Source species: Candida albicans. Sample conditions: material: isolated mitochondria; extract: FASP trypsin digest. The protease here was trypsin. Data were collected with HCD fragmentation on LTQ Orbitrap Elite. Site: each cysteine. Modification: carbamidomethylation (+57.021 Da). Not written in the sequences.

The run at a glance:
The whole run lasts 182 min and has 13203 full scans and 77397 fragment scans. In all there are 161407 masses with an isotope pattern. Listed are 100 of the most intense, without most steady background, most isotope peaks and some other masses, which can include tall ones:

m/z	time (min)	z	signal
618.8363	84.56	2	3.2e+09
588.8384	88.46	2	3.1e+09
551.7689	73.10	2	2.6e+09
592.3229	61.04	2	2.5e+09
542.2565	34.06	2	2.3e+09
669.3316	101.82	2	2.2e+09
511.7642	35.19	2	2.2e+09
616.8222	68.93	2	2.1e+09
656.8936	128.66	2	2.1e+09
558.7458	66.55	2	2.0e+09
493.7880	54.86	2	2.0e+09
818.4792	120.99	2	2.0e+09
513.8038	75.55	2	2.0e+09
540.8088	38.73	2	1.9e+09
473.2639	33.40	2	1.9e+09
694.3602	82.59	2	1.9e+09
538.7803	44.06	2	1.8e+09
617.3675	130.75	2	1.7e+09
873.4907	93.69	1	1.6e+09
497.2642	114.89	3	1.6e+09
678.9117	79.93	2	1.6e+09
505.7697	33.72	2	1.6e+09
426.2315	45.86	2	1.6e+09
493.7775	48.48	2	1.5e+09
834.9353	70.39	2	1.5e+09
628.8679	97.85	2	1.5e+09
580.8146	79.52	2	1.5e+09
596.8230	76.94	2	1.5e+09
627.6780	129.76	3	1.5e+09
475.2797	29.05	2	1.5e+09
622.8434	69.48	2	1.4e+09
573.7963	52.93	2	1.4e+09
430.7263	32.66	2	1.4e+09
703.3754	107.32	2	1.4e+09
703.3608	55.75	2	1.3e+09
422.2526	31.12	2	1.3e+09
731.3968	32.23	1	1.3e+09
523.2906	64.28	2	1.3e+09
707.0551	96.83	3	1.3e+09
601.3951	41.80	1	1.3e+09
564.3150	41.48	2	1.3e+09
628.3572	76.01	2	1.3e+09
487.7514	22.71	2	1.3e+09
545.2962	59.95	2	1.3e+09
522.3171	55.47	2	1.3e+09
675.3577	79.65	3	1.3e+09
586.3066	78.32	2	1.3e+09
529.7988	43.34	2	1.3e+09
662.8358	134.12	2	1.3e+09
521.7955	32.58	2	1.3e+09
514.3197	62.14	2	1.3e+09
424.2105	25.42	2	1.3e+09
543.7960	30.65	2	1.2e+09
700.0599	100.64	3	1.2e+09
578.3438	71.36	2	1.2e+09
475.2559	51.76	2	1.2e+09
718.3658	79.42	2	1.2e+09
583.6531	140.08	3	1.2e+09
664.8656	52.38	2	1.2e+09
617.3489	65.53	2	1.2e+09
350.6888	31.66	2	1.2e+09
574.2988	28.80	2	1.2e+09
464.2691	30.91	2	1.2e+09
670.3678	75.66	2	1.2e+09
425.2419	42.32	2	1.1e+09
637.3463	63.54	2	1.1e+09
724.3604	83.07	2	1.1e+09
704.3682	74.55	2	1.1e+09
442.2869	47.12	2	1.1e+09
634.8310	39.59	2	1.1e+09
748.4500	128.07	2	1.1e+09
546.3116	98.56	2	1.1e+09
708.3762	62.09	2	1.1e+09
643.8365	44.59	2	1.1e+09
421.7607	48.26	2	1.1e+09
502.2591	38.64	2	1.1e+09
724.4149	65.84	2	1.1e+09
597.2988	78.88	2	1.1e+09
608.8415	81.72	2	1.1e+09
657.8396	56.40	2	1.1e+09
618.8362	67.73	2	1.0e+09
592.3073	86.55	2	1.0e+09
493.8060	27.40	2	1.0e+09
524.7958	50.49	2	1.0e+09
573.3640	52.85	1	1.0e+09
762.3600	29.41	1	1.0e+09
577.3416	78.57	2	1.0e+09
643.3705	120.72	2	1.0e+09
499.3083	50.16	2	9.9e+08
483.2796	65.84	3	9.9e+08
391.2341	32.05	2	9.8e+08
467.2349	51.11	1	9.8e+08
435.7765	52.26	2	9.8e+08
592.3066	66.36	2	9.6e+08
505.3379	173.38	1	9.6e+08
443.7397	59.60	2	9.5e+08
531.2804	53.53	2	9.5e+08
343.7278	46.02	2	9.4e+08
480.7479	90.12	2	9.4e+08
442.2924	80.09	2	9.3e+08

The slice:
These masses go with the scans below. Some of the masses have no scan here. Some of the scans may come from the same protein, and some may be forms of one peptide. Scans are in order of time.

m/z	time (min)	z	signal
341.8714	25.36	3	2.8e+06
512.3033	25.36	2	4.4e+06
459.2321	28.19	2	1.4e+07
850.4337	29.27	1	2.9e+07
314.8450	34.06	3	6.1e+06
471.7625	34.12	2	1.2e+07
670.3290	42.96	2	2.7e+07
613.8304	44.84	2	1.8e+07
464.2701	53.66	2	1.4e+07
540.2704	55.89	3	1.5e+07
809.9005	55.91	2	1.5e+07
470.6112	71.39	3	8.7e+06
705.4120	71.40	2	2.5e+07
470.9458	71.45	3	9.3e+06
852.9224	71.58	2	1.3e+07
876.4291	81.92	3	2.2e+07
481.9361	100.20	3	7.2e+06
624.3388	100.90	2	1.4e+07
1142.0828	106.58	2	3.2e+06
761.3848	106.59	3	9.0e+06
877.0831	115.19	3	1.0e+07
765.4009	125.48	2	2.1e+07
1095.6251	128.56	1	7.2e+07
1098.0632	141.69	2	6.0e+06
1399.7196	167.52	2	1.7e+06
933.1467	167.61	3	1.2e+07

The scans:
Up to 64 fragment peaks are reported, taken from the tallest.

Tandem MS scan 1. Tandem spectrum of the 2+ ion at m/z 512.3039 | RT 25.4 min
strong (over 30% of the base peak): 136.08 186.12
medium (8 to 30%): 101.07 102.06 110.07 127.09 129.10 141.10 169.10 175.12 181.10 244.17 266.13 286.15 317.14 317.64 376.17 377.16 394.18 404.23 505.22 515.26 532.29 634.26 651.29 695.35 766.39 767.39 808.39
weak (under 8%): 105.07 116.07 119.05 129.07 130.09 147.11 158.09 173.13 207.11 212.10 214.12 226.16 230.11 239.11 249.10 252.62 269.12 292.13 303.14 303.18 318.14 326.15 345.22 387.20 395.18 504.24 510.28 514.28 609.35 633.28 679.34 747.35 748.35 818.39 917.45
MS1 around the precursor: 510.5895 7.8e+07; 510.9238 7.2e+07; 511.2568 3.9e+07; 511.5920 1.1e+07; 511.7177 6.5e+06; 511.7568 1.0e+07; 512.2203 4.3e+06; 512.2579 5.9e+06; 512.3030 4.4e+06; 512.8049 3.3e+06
Annotated peaks: imm(H) (110.07); y1 (175.12); y5 (609.35); y1-NH3 (158.09); y4 (510.28)
ID: ITTVVTHPR
ID confidence: highly likely, 90%
Source protein: PCI domain-containing protein (CAALFM_C209560CA, A0A1D8PIE9)

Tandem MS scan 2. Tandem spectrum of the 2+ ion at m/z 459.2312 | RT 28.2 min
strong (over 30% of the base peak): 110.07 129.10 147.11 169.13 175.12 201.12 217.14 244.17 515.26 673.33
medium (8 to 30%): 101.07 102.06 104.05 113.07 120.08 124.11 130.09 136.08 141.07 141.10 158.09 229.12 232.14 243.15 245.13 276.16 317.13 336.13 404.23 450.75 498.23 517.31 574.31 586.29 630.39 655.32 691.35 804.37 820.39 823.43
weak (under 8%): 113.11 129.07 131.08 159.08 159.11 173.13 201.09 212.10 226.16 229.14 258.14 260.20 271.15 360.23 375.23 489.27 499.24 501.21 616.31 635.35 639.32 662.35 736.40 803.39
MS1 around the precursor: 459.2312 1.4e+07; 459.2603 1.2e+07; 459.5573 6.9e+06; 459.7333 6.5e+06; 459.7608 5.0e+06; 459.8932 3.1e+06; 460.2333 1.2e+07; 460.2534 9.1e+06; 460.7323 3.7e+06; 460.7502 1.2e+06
Annotated peaks: y6 (673.33); a2 (217.14); y1 (175.12); y4 (515.26); y7 (804.37); imm(E) (102.06); y4-NH3 (498.23); imm(M) (104.05); y6-H2O (655.32); b2 (245.13); y1-NH3 (158.09); y5 (616.31)
ID: LMGTPNER
ID confidence: almost certain, 99%
Source protein: Negative regulator of the PHO system (PHO85, Q9HGY5)

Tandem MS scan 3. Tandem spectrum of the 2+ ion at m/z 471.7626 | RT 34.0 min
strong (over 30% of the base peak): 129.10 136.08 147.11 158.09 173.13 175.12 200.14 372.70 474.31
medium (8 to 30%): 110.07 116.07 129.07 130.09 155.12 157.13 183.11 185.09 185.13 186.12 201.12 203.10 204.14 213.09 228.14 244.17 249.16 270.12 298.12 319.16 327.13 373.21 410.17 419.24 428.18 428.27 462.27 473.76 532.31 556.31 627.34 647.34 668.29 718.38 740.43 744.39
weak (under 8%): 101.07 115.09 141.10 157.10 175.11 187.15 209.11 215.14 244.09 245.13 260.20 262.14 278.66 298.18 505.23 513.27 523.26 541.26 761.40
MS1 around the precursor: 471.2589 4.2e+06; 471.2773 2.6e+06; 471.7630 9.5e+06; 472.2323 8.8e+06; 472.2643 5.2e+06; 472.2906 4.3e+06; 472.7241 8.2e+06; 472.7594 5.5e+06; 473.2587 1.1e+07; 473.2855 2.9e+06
Annotated peaks: y1 (175.12); y1-NH3 (158.09); y3 (419.24); imm(H) (110.07); y5 (627.34); y6 (740.43); y4 (556.31); b2-H2O (185.09); b2 (203.10); b3-H2O (298.18); y4++ (278.66); a2 (175.11)
ID: TTLAHPFR
ID confidence: almost certain, 99%
Source protein: Triglyceride lipase (CAALFM_CR02570CA, Q59LU6)

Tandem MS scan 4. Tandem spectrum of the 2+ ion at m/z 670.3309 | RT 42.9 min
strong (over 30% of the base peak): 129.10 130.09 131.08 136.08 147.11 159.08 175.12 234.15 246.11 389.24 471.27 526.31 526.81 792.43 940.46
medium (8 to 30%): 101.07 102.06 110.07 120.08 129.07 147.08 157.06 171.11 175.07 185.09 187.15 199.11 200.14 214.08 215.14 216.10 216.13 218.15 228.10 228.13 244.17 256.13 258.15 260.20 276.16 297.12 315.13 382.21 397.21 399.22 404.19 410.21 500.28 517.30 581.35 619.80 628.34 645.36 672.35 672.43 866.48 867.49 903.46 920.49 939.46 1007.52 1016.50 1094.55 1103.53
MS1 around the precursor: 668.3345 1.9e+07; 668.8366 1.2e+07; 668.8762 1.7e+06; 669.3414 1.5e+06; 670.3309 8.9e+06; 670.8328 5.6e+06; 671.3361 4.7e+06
Annotated peaks: y1 (147.11); b2 (159.08); y1-H2O (129.10); y1-NH3 (130.09); y6 (792.43); a2 (131.08); y3 (389.24); b3 (246.11); y8 (1007.52); y5 (645.36); y2 (276.16); y2-H2O (258.15); y4 (517.30); imm(Q) (101.07); y9 (1094.55); b3-H2O (228.10); y7 (920.49); b4-H2O (315.13); internal SQ (216.10); y5-NH3 (628.34); internal SS-H2O (157.06); internal SS-CO (147.08); y7-NH3 (903.46); y4-NH3 (500.28); internal SS (175.07); internal QFQ (404.19); imm(F) (120.08); imm(E) (102.06)
ID: TGSSSQFQQLEK
ID confidence: almost certain, 99%
Source protein: Negative regulator of the PHO system (PHO85, Q9HGY5)

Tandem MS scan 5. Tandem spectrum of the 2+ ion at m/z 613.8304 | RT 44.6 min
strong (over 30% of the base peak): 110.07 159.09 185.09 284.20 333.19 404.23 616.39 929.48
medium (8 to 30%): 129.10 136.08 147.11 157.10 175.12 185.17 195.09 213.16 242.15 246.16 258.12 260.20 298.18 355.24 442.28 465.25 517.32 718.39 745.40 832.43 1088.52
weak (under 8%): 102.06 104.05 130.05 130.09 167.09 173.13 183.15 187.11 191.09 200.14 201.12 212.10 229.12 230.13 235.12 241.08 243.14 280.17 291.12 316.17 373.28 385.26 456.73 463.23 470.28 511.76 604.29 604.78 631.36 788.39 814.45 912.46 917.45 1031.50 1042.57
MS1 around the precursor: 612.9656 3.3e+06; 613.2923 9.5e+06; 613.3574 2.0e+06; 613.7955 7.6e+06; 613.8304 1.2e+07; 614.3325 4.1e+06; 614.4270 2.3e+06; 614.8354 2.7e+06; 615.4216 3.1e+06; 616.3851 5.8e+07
Annotated peaks: y8 (929.48); b2 (185.09); a2 (157.10); y1 (175.12); y8++ (465.25); y7 (832.43); y6 (718.39); b3 (298.18); y9 (1042.57); b3-H2O (280.17); y8-NH3 (912.46); y8-NH3++ (456.73); y5 (631.36)
ID: SPLPNSTNQLR
ID confidence: almost certain, 99%
Source protein: Triglyceride lipase (CAALFM_CR02570CA, Q59LU6)
Likely co-fragmented peptide: HGNGDAWLEAR/2 at m/z 613.29, with b2 (195.09); y2 (246.16); y6 (745.40); y8 (917.45); y9 (1031.50); y10 (1088.52)

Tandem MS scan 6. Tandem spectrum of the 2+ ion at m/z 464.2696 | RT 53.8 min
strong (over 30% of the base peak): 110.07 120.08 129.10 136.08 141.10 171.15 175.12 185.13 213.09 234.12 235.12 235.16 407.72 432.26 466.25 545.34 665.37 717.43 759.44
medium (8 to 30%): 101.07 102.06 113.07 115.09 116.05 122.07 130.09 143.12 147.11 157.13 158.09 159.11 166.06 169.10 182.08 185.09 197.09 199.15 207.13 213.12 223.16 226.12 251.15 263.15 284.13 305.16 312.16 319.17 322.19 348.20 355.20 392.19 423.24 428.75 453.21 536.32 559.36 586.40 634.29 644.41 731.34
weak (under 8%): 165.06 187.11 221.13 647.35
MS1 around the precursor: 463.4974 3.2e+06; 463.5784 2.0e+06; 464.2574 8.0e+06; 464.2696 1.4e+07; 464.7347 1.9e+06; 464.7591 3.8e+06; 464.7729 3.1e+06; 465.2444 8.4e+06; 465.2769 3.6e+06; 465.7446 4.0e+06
Annotated peaks: y7 (759.44); y1 (175.12); y5 (545.34); y4 (432.26); a2 (141.10); y6 (644.41); b3 (284.13); y3 (319.17); b2 (169.10); y1-NH3 (158.09); y8++ (428.75)
ID: APDVLLGSR
ID confidence: almost certain, 99%
Source protein: Negative regulator of the PHO system (PHO85, Q9HGY5)

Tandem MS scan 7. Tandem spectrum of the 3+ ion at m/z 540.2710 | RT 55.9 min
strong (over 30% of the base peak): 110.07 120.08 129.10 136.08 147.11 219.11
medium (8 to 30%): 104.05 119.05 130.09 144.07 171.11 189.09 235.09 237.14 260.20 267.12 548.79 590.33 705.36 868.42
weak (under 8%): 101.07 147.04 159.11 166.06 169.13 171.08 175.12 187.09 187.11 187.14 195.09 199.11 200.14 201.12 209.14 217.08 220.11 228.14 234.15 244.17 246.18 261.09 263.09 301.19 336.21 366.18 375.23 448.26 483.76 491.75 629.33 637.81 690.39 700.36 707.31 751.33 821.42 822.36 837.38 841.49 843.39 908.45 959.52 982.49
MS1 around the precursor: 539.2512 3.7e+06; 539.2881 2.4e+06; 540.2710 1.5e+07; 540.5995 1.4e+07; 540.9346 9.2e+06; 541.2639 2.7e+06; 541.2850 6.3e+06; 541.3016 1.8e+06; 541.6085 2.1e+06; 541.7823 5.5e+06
Annotated peaks: imm(Y) (136.08); imm(H) (110.07); y1 (147.11); y1-H2O (129.10); y1-NH3 (130.09); y2 (260.20); a2 (267.12); imm(M) (104.05); y10++ (548.79); y9 (959.52); imm(Q) (101.07); y3 (375.23); internal EVH (366.18)
ID: YMEVHGQQSALDLK
ID confidence: highly likely, 90%
Source protein: Negative regulator of the PHO system (PHO85, Q9HGY5)

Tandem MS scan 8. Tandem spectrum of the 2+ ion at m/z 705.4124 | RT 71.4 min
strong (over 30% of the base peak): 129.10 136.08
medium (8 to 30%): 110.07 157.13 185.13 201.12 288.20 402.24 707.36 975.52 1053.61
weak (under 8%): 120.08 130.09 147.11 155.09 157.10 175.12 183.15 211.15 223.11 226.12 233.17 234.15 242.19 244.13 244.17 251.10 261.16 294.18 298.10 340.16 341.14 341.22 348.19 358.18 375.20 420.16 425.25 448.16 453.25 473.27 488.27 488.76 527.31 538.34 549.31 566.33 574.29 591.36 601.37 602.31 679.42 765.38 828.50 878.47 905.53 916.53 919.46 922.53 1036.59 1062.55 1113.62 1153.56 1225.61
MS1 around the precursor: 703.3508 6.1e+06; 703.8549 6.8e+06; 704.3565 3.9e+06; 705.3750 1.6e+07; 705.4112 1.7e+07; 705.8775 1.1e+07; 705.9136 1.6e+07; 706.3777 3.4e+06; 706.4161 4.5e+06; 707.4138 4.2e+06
Annotated peaks: y1-H2O (129.10); y9 (1053.61); a2 (201.12); y3 (375.20); y1 (147.11); b10-H2O++ (566.33); y2 (261.16); y9-NH3 (1036.59); y10++ (591.36); y9++ (527.31); y1-NH3 (130.09); y2-NH3 (244.13); y7 (828.50); y5 (601.37); y3-NH3 (358.18); b8 (922.53)
ID: DLKPQNLLINNK
ID confidence: almost certain, 99%
Source protein: Negative regulator of the PHO system (PHO85, Q9HGY5)
Likely co-fragmented peptide: LAYSPLYEAPASK/2 at m/z 705.37, with b2 (185.13); y2 (234.15); b3 (348.19); y4 (402.24); y5 (473.27); y7 (765.38); y8 (878.47); y9 (975.52); y10 (1062.55)

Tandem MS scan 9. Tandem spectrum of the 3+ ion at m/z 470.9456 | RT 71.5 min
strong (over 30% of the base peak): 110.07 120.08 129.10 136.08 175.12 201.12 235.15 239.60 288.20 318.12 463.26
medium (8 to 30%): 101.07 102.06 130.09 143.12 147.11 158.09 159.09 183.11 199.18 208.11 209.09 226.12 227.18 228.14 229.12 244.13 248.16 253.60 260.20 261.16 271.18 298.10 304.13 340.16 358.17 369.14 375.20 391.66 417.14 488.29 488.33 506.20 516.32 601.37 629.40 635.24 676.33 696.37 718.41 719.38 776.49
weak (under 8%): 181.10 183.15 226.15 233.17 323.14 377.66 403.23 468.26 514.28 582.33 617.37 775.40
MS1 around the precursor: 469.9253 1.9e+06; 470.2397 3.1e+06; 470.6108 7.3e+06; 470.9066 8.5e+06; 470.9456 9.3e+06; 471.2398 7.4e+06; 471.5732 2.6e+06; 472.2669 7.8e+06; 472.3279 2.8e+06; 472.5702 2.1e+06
Annotated peaks: y1-H2O (129.10); a2 (201.12); y1 (147.11); y3 (375.20); y1-NH3 (130.09); y2 (261.16); y4 (488.29); y5 (601.37); b6 (696.37); imm(Q) (101.07); b2 (229.12); y3-NH3 (358.17); y2-NH3 (244.13); b5 (582.33)
ID: DLKPQNLLINNK as its M+1 isotope
ID confidence: almost certain, 99%
Source protein: Negative regulator of the PHO system (PHO85, Q9HGY5)

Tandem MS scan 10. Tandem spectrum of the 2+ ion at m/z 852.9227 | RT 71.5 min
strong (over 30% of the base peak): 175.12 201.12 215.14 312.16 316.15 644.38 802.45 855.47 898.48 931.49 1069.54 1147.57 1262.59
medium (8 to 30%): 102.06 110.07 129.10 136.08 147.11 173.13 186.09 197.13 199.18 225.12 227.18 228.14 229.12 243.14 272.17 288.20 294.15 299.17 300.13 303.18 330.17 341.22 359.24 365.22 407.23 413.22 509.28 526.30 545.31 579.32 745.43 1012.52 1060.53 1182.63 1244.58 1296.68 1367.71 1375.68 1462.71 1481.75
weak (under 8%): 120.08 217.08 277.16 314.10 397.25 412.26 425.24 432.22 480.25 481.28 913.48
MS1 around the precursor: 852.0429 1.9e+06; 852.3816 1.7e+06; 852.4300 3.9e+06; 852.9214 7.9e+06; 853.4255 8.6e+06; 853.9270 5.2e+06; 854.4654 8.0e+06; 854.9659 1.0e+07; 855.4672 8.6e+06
Annotated peaks: y6 (644.38); a2 (215.14); y8 (802.45); y12 (1262.59); y11 (1147.57); y9 (931.49); b3-H2O (312.16); y1 (175.12); internal SLD (316.15); internal IS (201.12); internal IS-CO (173.13); b2 (243.14); y14 (1462.71); y10 (1060.53); b3 (330.17); y7 (745.43); b2-H2O (225.12); y13 (1375.68); a1 (102.06); y12-H2O (1244.58); internal LD (229.12); y3 (359.24); y2 (288.20); b4-H2O (425.24); internal SE (217.08); y9-H2O (913.48)
ID: EISLDSEEGTPSTAIR
ID confidence: almost certain, 99%
Source protein: Negative regulator of the PHO system (PHO85, Q9HGY5)

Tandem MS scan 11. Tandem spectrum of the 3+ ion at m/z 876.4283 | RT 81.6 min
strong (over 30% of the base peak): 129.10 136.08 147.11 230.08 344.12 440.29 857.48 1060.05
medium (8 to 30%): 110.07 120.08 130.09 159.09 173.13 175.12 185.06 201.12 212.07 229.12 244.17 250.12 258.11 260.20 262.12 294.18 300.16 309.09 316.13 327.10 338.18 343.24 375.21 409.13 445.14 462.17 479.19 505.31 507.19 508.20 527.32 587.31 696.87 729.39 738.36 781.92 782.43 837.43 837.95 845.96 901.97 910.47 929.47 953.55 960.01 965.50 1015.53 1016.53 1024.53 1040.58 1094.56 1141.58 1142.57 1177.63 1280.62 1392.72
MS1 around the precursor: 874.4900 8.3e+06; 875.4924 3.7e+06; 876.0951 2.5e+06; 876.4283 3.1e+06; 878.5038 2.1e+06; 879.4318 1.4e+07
Annotated peaks: nothing assigned
ID: unassigned

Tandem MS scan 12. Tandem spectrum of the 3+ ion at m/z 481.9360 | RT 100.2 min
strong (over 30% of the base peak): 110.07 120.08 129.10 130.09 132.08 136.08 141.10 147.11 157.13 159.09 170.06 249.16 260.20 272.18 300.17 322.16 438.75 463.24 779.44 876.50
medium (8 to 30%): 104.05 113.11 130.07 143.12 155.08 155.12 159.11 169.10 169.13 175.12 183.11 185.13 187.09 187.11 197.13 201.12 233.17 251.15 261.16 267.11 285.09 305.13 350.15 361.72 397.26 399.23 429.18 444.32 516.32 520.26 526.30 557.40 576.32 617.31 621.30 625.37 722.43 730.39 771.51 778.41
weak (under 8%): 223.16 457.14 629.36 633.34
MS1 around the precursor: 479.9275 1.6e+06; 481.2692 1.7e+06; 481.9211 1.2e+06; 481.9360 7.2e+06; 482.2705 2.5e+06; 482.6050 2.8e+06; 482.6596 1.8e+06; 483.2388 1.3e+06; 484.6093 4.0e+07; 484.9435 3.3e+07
Annotated peaks: y1-H2O (129.10); imm(W) (159.09); y1 (147.11); y1-NH3 (130.09); y2 (260.20); y4 (444.32); y5 (557.40); y7 (771.51); y12++ (629.36)
ID: WDDGAKDVIAIIK
ID confidence: almost certain, 99%
Source protein: Triglyceride lipase (CAALFM_CR02570CA, Q59LU6)

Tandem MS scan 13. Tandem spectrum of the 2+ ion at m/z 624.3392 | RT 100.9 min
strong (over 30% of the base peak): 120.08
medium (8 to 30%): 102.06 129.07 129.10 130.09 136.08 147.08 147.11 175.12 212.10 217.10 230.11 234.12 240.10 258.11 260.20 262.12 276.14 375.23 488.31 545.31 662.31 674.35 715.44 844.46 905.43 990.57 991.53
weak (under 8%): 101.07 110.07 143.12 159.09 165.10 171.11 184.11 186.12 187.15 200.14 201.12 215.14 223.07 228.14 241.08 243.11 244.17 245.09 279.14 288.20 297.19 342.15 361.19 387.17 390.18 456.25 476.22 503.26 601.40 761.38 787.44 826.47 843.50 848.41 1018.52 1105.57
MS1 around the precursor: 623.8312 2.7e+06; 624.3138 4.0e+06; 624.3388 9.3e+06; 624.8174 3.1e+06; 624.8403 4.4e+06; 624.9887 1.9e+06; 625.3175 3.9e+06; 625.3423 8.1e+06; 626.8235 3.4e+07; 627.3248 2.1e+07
Annotated peaks: imm(F) (120.08); b2-H2O (240.10); y2 (260.20); y1 (147.11); y1-H2O (129.10); y3 (375.23); a2 (230.11); b2 (258.11); a1 (102.06); y6 (715.44); internal QF (276.14); y4 (488.31); y1-NH3 (130.09); y8 (990.57); y7-NH3 (826.47); imm(Q) (101.07); internal NL (228.14); b3-H2O (387.17); internal FQN (390.18); y5 (601.40); internal NL-CO (200.14); b2-NH3 (241.08); y7 (843.50); internal QN (243.11); internal FQNL (503.26); internal NLID (456.25)
ID: EQFQNLIDLK
ID confidence: almost certain, 99%
Source protein: Triglyceride lipase (CAALFM_CR02570CA, Q59LU6)

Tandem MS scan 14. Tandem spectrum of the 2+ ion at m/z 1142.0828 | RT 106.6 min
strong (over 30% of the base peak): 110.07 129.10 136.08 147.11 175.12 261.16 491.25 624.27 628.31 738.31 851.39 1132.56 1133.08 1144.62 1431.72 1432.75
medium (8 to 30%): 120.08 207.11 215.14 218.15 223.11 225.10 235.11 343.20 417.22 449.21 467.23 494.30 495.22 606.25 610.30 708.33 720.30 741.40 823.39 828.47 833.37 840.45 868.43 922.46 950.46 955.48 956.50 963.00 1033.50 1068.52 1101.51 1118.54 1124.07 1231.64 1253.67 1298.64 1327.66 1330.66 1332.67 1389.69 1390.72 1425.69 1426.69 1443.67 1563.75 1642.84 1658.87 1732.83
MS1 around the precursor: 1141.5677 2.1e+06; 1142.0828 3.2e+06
Annotated peaks: imm(H) (110.07); y1-H2O (129.10); y5 (628.31); prec-NH3++ (1133.08); imm(Y) (136.08); b6 (738.31); b7 (851.39); y4 (491.25); y1 (147.11); y2 (261.16); prec-H2O++ (1132.56); b5 (624.27); y9 (1118.54); b8 (950.46); y11 (1332.67); b4 (495.22); y16++ (963.00); a4 (467.23); b9-H2O (1033.50); b6-H2O (720.30); y5-H2O (610.30); y10 (1231.64); y8 (955.48); y6 (741.40); a2 (215.14); b18++ (1068.52); y9-NH3 (1101.51); y7 (840.45); b5-H2O (606.25); y14 (1658.87); b11 (1327.66)
ID: ELDHENIVTLYDVIHTENK as its M+1 isotope
ID confidence: almost certain, 99%
Source protein: Negative regulator of the PHO system (PHO85, Q9HGY5)

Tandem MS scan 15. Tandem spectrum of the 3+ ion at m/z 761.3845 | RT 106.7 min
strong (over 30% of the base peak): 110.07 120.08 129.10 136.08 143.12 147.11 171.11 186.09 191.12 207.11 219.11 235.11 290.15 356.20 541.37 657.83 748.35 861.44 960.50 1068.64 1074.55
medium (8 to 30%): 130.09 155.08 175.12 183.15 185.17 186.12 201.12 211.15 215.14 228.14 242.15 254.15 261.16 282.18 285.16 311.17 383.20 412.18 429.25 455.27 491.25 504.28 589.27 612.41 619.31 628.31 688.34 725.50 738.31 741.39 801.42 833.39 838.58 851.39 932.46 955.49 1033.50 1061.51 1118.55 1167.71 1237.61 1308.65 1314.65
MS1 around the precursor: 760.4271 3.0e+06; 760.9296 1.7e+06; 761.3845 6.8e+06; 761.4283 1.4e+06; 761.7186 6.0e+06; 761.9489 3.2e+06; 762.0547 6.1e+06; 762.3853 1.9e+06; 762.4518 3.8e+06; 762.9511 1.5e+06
Annotated peaks: imm(Y) (136.08); imm(H) (110.07); y1-H2O (129.10); y1 (147.11); y5 (628.31); b7 (851.39); b6 (738.31); y8 (955.49); y9 (1118.55); y1-NH3 (130.09); b9-H2O (1033.50); a2 (215.14); b7-H2O (833.39); y4 (491.25); y6 (741.39); y2 (261.16)
ID: ELDHENIVTLYDVIHTENK
ID confidence: almost certain, 99%
Source protein: Negative regulator of the PHO system (PHO85, Q9HGY5)

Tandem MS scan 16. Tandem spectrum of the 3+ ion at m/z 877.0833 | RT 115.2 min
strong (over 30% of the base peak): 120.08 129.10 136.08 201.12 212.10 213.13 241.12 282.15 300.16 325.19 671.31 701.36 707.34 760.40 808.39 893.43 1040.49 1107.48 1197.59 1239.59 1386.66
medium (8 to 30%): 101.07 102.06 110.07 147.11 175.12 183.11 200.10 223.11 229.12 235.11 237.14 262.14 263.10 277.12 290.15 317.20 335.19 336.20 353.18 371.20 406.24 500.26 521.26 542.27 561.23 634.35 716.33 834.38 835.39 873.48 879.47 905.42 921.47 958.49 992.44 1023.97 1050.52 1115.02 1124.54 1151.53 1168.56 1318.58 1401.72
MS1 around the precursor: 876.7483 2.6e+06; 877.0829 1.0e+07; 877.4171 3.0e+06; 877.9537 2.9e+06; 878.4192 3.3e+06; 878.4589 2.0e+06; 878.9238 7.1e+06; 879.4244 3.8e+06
Annotated peaks: nothing assigned
ID: unknown

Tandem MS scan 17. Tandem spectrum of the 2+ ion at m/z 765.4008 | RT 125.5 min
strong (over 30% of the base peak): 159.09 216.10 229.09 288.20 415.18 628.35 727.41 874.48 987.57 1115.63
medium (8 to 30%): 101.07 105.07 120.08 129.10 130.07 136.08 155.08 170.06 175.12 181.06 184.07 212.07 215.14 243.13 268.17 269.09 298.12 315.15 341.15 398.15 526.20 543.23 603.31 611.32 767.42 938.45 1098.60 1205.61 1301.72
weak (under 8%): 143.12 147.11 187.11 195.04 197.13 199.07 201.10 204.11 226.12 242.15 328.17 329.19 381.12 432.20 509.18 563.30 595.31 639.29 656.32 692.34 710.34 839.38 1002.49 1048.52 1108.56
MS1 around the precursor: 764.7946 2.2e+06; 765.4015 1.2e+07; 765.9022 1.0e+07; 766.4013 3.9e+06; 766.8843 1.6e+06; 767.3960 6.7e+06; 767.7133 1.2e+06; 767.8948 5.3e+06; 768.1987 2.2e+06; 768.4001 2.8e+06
Annotated peaks: y5 (628.35); y7 (874.48); y2 (288.20); b2 (229.09); y8 (987.57); imm(W) (159.09); b3 (415.18); y9 (1115.63); y6 (727.41); y1 (175.12); b2-NH3 (212.07); internal WQ (315.15); y5-NH3 (611.32); y9-NH3 (1098.60); imm(F) (120.08); b3-NH3 (398.15); b4-NH3 (526.20); b4 (543.23); imm(Q) (101.07); y10 (1301.72); internal PQD (341.15); a2 (201.10); b5-NH3 (639.29); internal VP (197.13); b5 (656.32); internal PQ (226.12); internal QI (242.15)
ID: NNWQIFVPQDLR
ID confidence: almost certain, 99%
Source protein: Negative regulator of the PHO system (PHO85, Q9HGY5)

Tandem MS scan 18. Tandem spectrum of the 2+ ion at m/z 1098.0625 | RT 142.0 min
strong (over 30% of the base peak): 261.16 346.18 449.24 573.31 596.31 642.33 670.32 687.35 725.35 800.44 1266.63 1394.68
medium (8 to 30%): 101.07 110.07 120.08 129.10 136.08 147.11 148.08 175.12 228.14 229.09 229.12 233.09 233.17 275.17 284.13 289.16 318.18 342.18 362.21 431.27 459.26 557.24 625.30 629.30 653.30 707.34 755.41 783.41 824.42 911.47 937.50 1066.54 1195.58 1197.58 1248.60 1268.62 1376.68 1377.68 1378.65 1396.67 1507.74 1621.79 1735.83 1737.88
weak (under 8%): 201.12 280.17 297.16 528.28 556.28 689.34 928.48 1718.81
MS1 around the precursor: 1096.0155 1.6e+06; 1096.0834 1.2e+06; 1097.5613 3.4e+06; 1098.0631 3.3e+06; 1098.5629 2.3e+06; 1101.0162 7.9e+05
Annotated peaks: nothing assigned
ID: no reliable match

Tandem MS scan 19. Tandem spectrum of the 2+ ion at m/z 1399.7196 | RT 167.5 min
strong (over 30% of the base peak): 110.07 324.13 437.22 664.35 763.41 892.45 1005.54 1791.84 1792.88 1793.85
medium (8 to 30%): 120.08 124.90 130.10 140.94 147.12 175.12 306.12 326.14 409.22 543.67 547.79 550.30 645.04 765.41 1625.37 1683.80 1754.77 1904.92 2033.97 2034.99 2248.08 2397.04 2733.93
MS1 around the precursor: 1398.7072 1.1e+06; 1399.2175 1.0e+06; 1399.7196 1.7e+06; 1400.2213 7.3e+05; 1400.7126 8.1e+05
Annotated peaks: b3 (324.13); y15 (1792.88); imm(H) (110.07); b4 (437.22); b8 (892.45); b9 (1005.54); b7 (763.41); b6 (664.35); y17 (2034.99); y1 (175.12); a4 (409.22); b3-H2O (306.12); b5 (550.30); imm(F) (120.08)
ID: GEHLLNVELPDETIDIIQN(deam)FTTER as its M+1 isotope
ID confidence: about even, 55%
Close rivals: GEHLLNVELPDETIDIIQ(deam)NFTTER as its M+1 isotope, less likely, 30%; something else, less likely, 15%
Source protein: Triglyceride lipase (CAALFM_CR02570CA, Q59LU6)

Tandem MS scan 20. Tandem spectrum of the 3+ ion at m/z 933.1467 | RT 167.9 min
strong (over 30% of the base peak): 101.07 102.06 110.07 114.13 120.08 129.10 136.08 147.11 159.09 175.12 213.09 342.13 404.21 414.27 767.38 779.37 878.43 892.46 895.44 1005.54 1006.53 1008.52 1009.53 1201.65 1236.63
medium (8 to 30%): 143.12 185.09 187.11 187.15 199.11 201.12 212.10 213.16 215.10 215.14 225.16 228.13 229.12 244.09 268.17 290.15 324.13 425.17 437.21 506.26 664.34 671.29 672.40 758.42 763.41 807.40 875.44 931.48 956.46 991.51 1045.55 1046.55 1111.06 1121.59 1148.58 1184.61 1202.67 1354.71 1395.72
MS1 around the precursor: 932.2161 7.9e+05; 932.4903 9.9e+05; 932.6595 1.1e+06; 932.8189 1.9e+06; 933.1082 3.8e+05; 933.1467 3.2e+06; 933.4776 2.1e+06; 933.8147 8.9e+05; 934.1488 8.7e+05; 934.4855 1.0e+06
Annotated peaks: imm(H) (110.07); imm(F) (120.08); y8 (1008.52); y7 (895.44); y10 (1236.63); b9 (1005.54); y6 (767.38); y1 (175.12); b8 (892.46); internal PDE (342.13); imm(E) (102.06); b18-H2O++ (1006.53); imm(Q) (101.07); b6 (664.34); b7 (763.41); internal PDETID (671.29); y9 (1121.59); y4 (506.26); b3 (324.13); b8-NH3 (875.44); b4 (437.21)
ID: GEHLLNVELPDETIDIIQNFTTER as its M+1 isotope
ID confidence: almost certain, 99%
Source protein: Triglyceride lipase (CAALFM_CR02570CA, Q59LU6)

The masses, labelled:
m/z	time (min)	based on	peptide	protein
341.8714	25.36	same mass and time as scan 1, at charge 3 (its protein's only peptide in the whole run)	ITTVVTHPR	PCI domain-containing protein (A0A1D8PIE9) (rests on one peptide)
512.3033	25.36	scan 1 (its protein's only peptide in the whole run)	ITTVVTHPR	PCI domain-containing protein (A0A1D8PIE9) (rests on one peptide)
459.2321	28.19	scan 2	LMGTPNER	PHO85
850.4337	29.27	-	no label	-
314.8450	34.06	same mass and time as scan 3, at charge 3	TTLAHPFR	Triglyceride lipase (Q59LU6)
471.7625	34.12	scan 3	TTLAHPFR	Triglyceride lipase (Q59LU6)
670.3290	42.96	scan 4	TGSSSQFQQLEK	PHO85
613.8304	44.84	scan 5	SPLPNSTNQLR	Triglyceride lipase (Q59LU6)
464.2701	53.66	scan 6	APDVLLGSR	PHO85
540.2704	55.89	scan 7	YMEVHGQQSALDLK	PHO85
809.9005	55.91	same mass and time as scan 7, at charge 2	YMEVHGQQSALDLK	PHO85
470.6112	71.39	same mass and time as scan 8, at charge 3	DLKPQNLLINNK	PHO85
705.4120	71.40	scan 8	DLKPQNLLINNK	PHO85
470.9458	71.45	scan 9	DLKPQNLLINNK as its M+1 isotope	PHO85
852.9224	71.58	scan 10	EISLDSEEGTPSTAIR	PHO85
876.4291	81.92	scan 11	no label	-
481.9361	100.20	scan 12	WDDGAKDVIAIIK	Triglyceride lipase (Q59LU6)
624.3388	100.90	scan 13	EQFQNLIDLK	Triglyceride lipase (Q59LU6)
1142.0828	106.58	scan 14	ELDHENIVTLYDVIHTENK as its M+1 isotope	PHO85
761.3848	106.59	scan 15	ELDHENIVTLYDVIHTENK	PHO85
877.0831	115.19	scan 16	no label	-
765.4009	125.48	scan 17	NNWQIFVPQDLR	PHO85
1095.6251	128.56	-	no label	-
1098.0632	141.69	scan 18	no label	-
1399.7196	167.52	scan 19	GEHLLNVELPDETIDIIQN(deam)FTTER as its M+1 isotope (uncertain)	Triglyceride lipase (Q59LU6)
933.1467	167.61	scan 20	GEHLLNVELPDETIDIIQNFTTER as its M+1 isotope	Triglyceride lipase (Q59LU6)

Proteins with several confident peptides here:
- Scans 2, 4, 6, 7, 8, 9, 10, 14, 15 and 17: 8 peptides of Negative regulator of the PHO system (PHO85, Q9HGY5). These scans cover residues 2-13, 38-53, 60-78, 93-106, 131-142, 174-182, 222-229 and 242-253 of its 326 residues.
- Scans 3, 5, 12, 13, 19 and 20: 5 peptides of Triglyceride lipase (CAALFM_CR02570CA, Q59LU6). These scans cover residues 9-16, 41-51, 115-127, 318-341 and 367-376 of its 401 residues.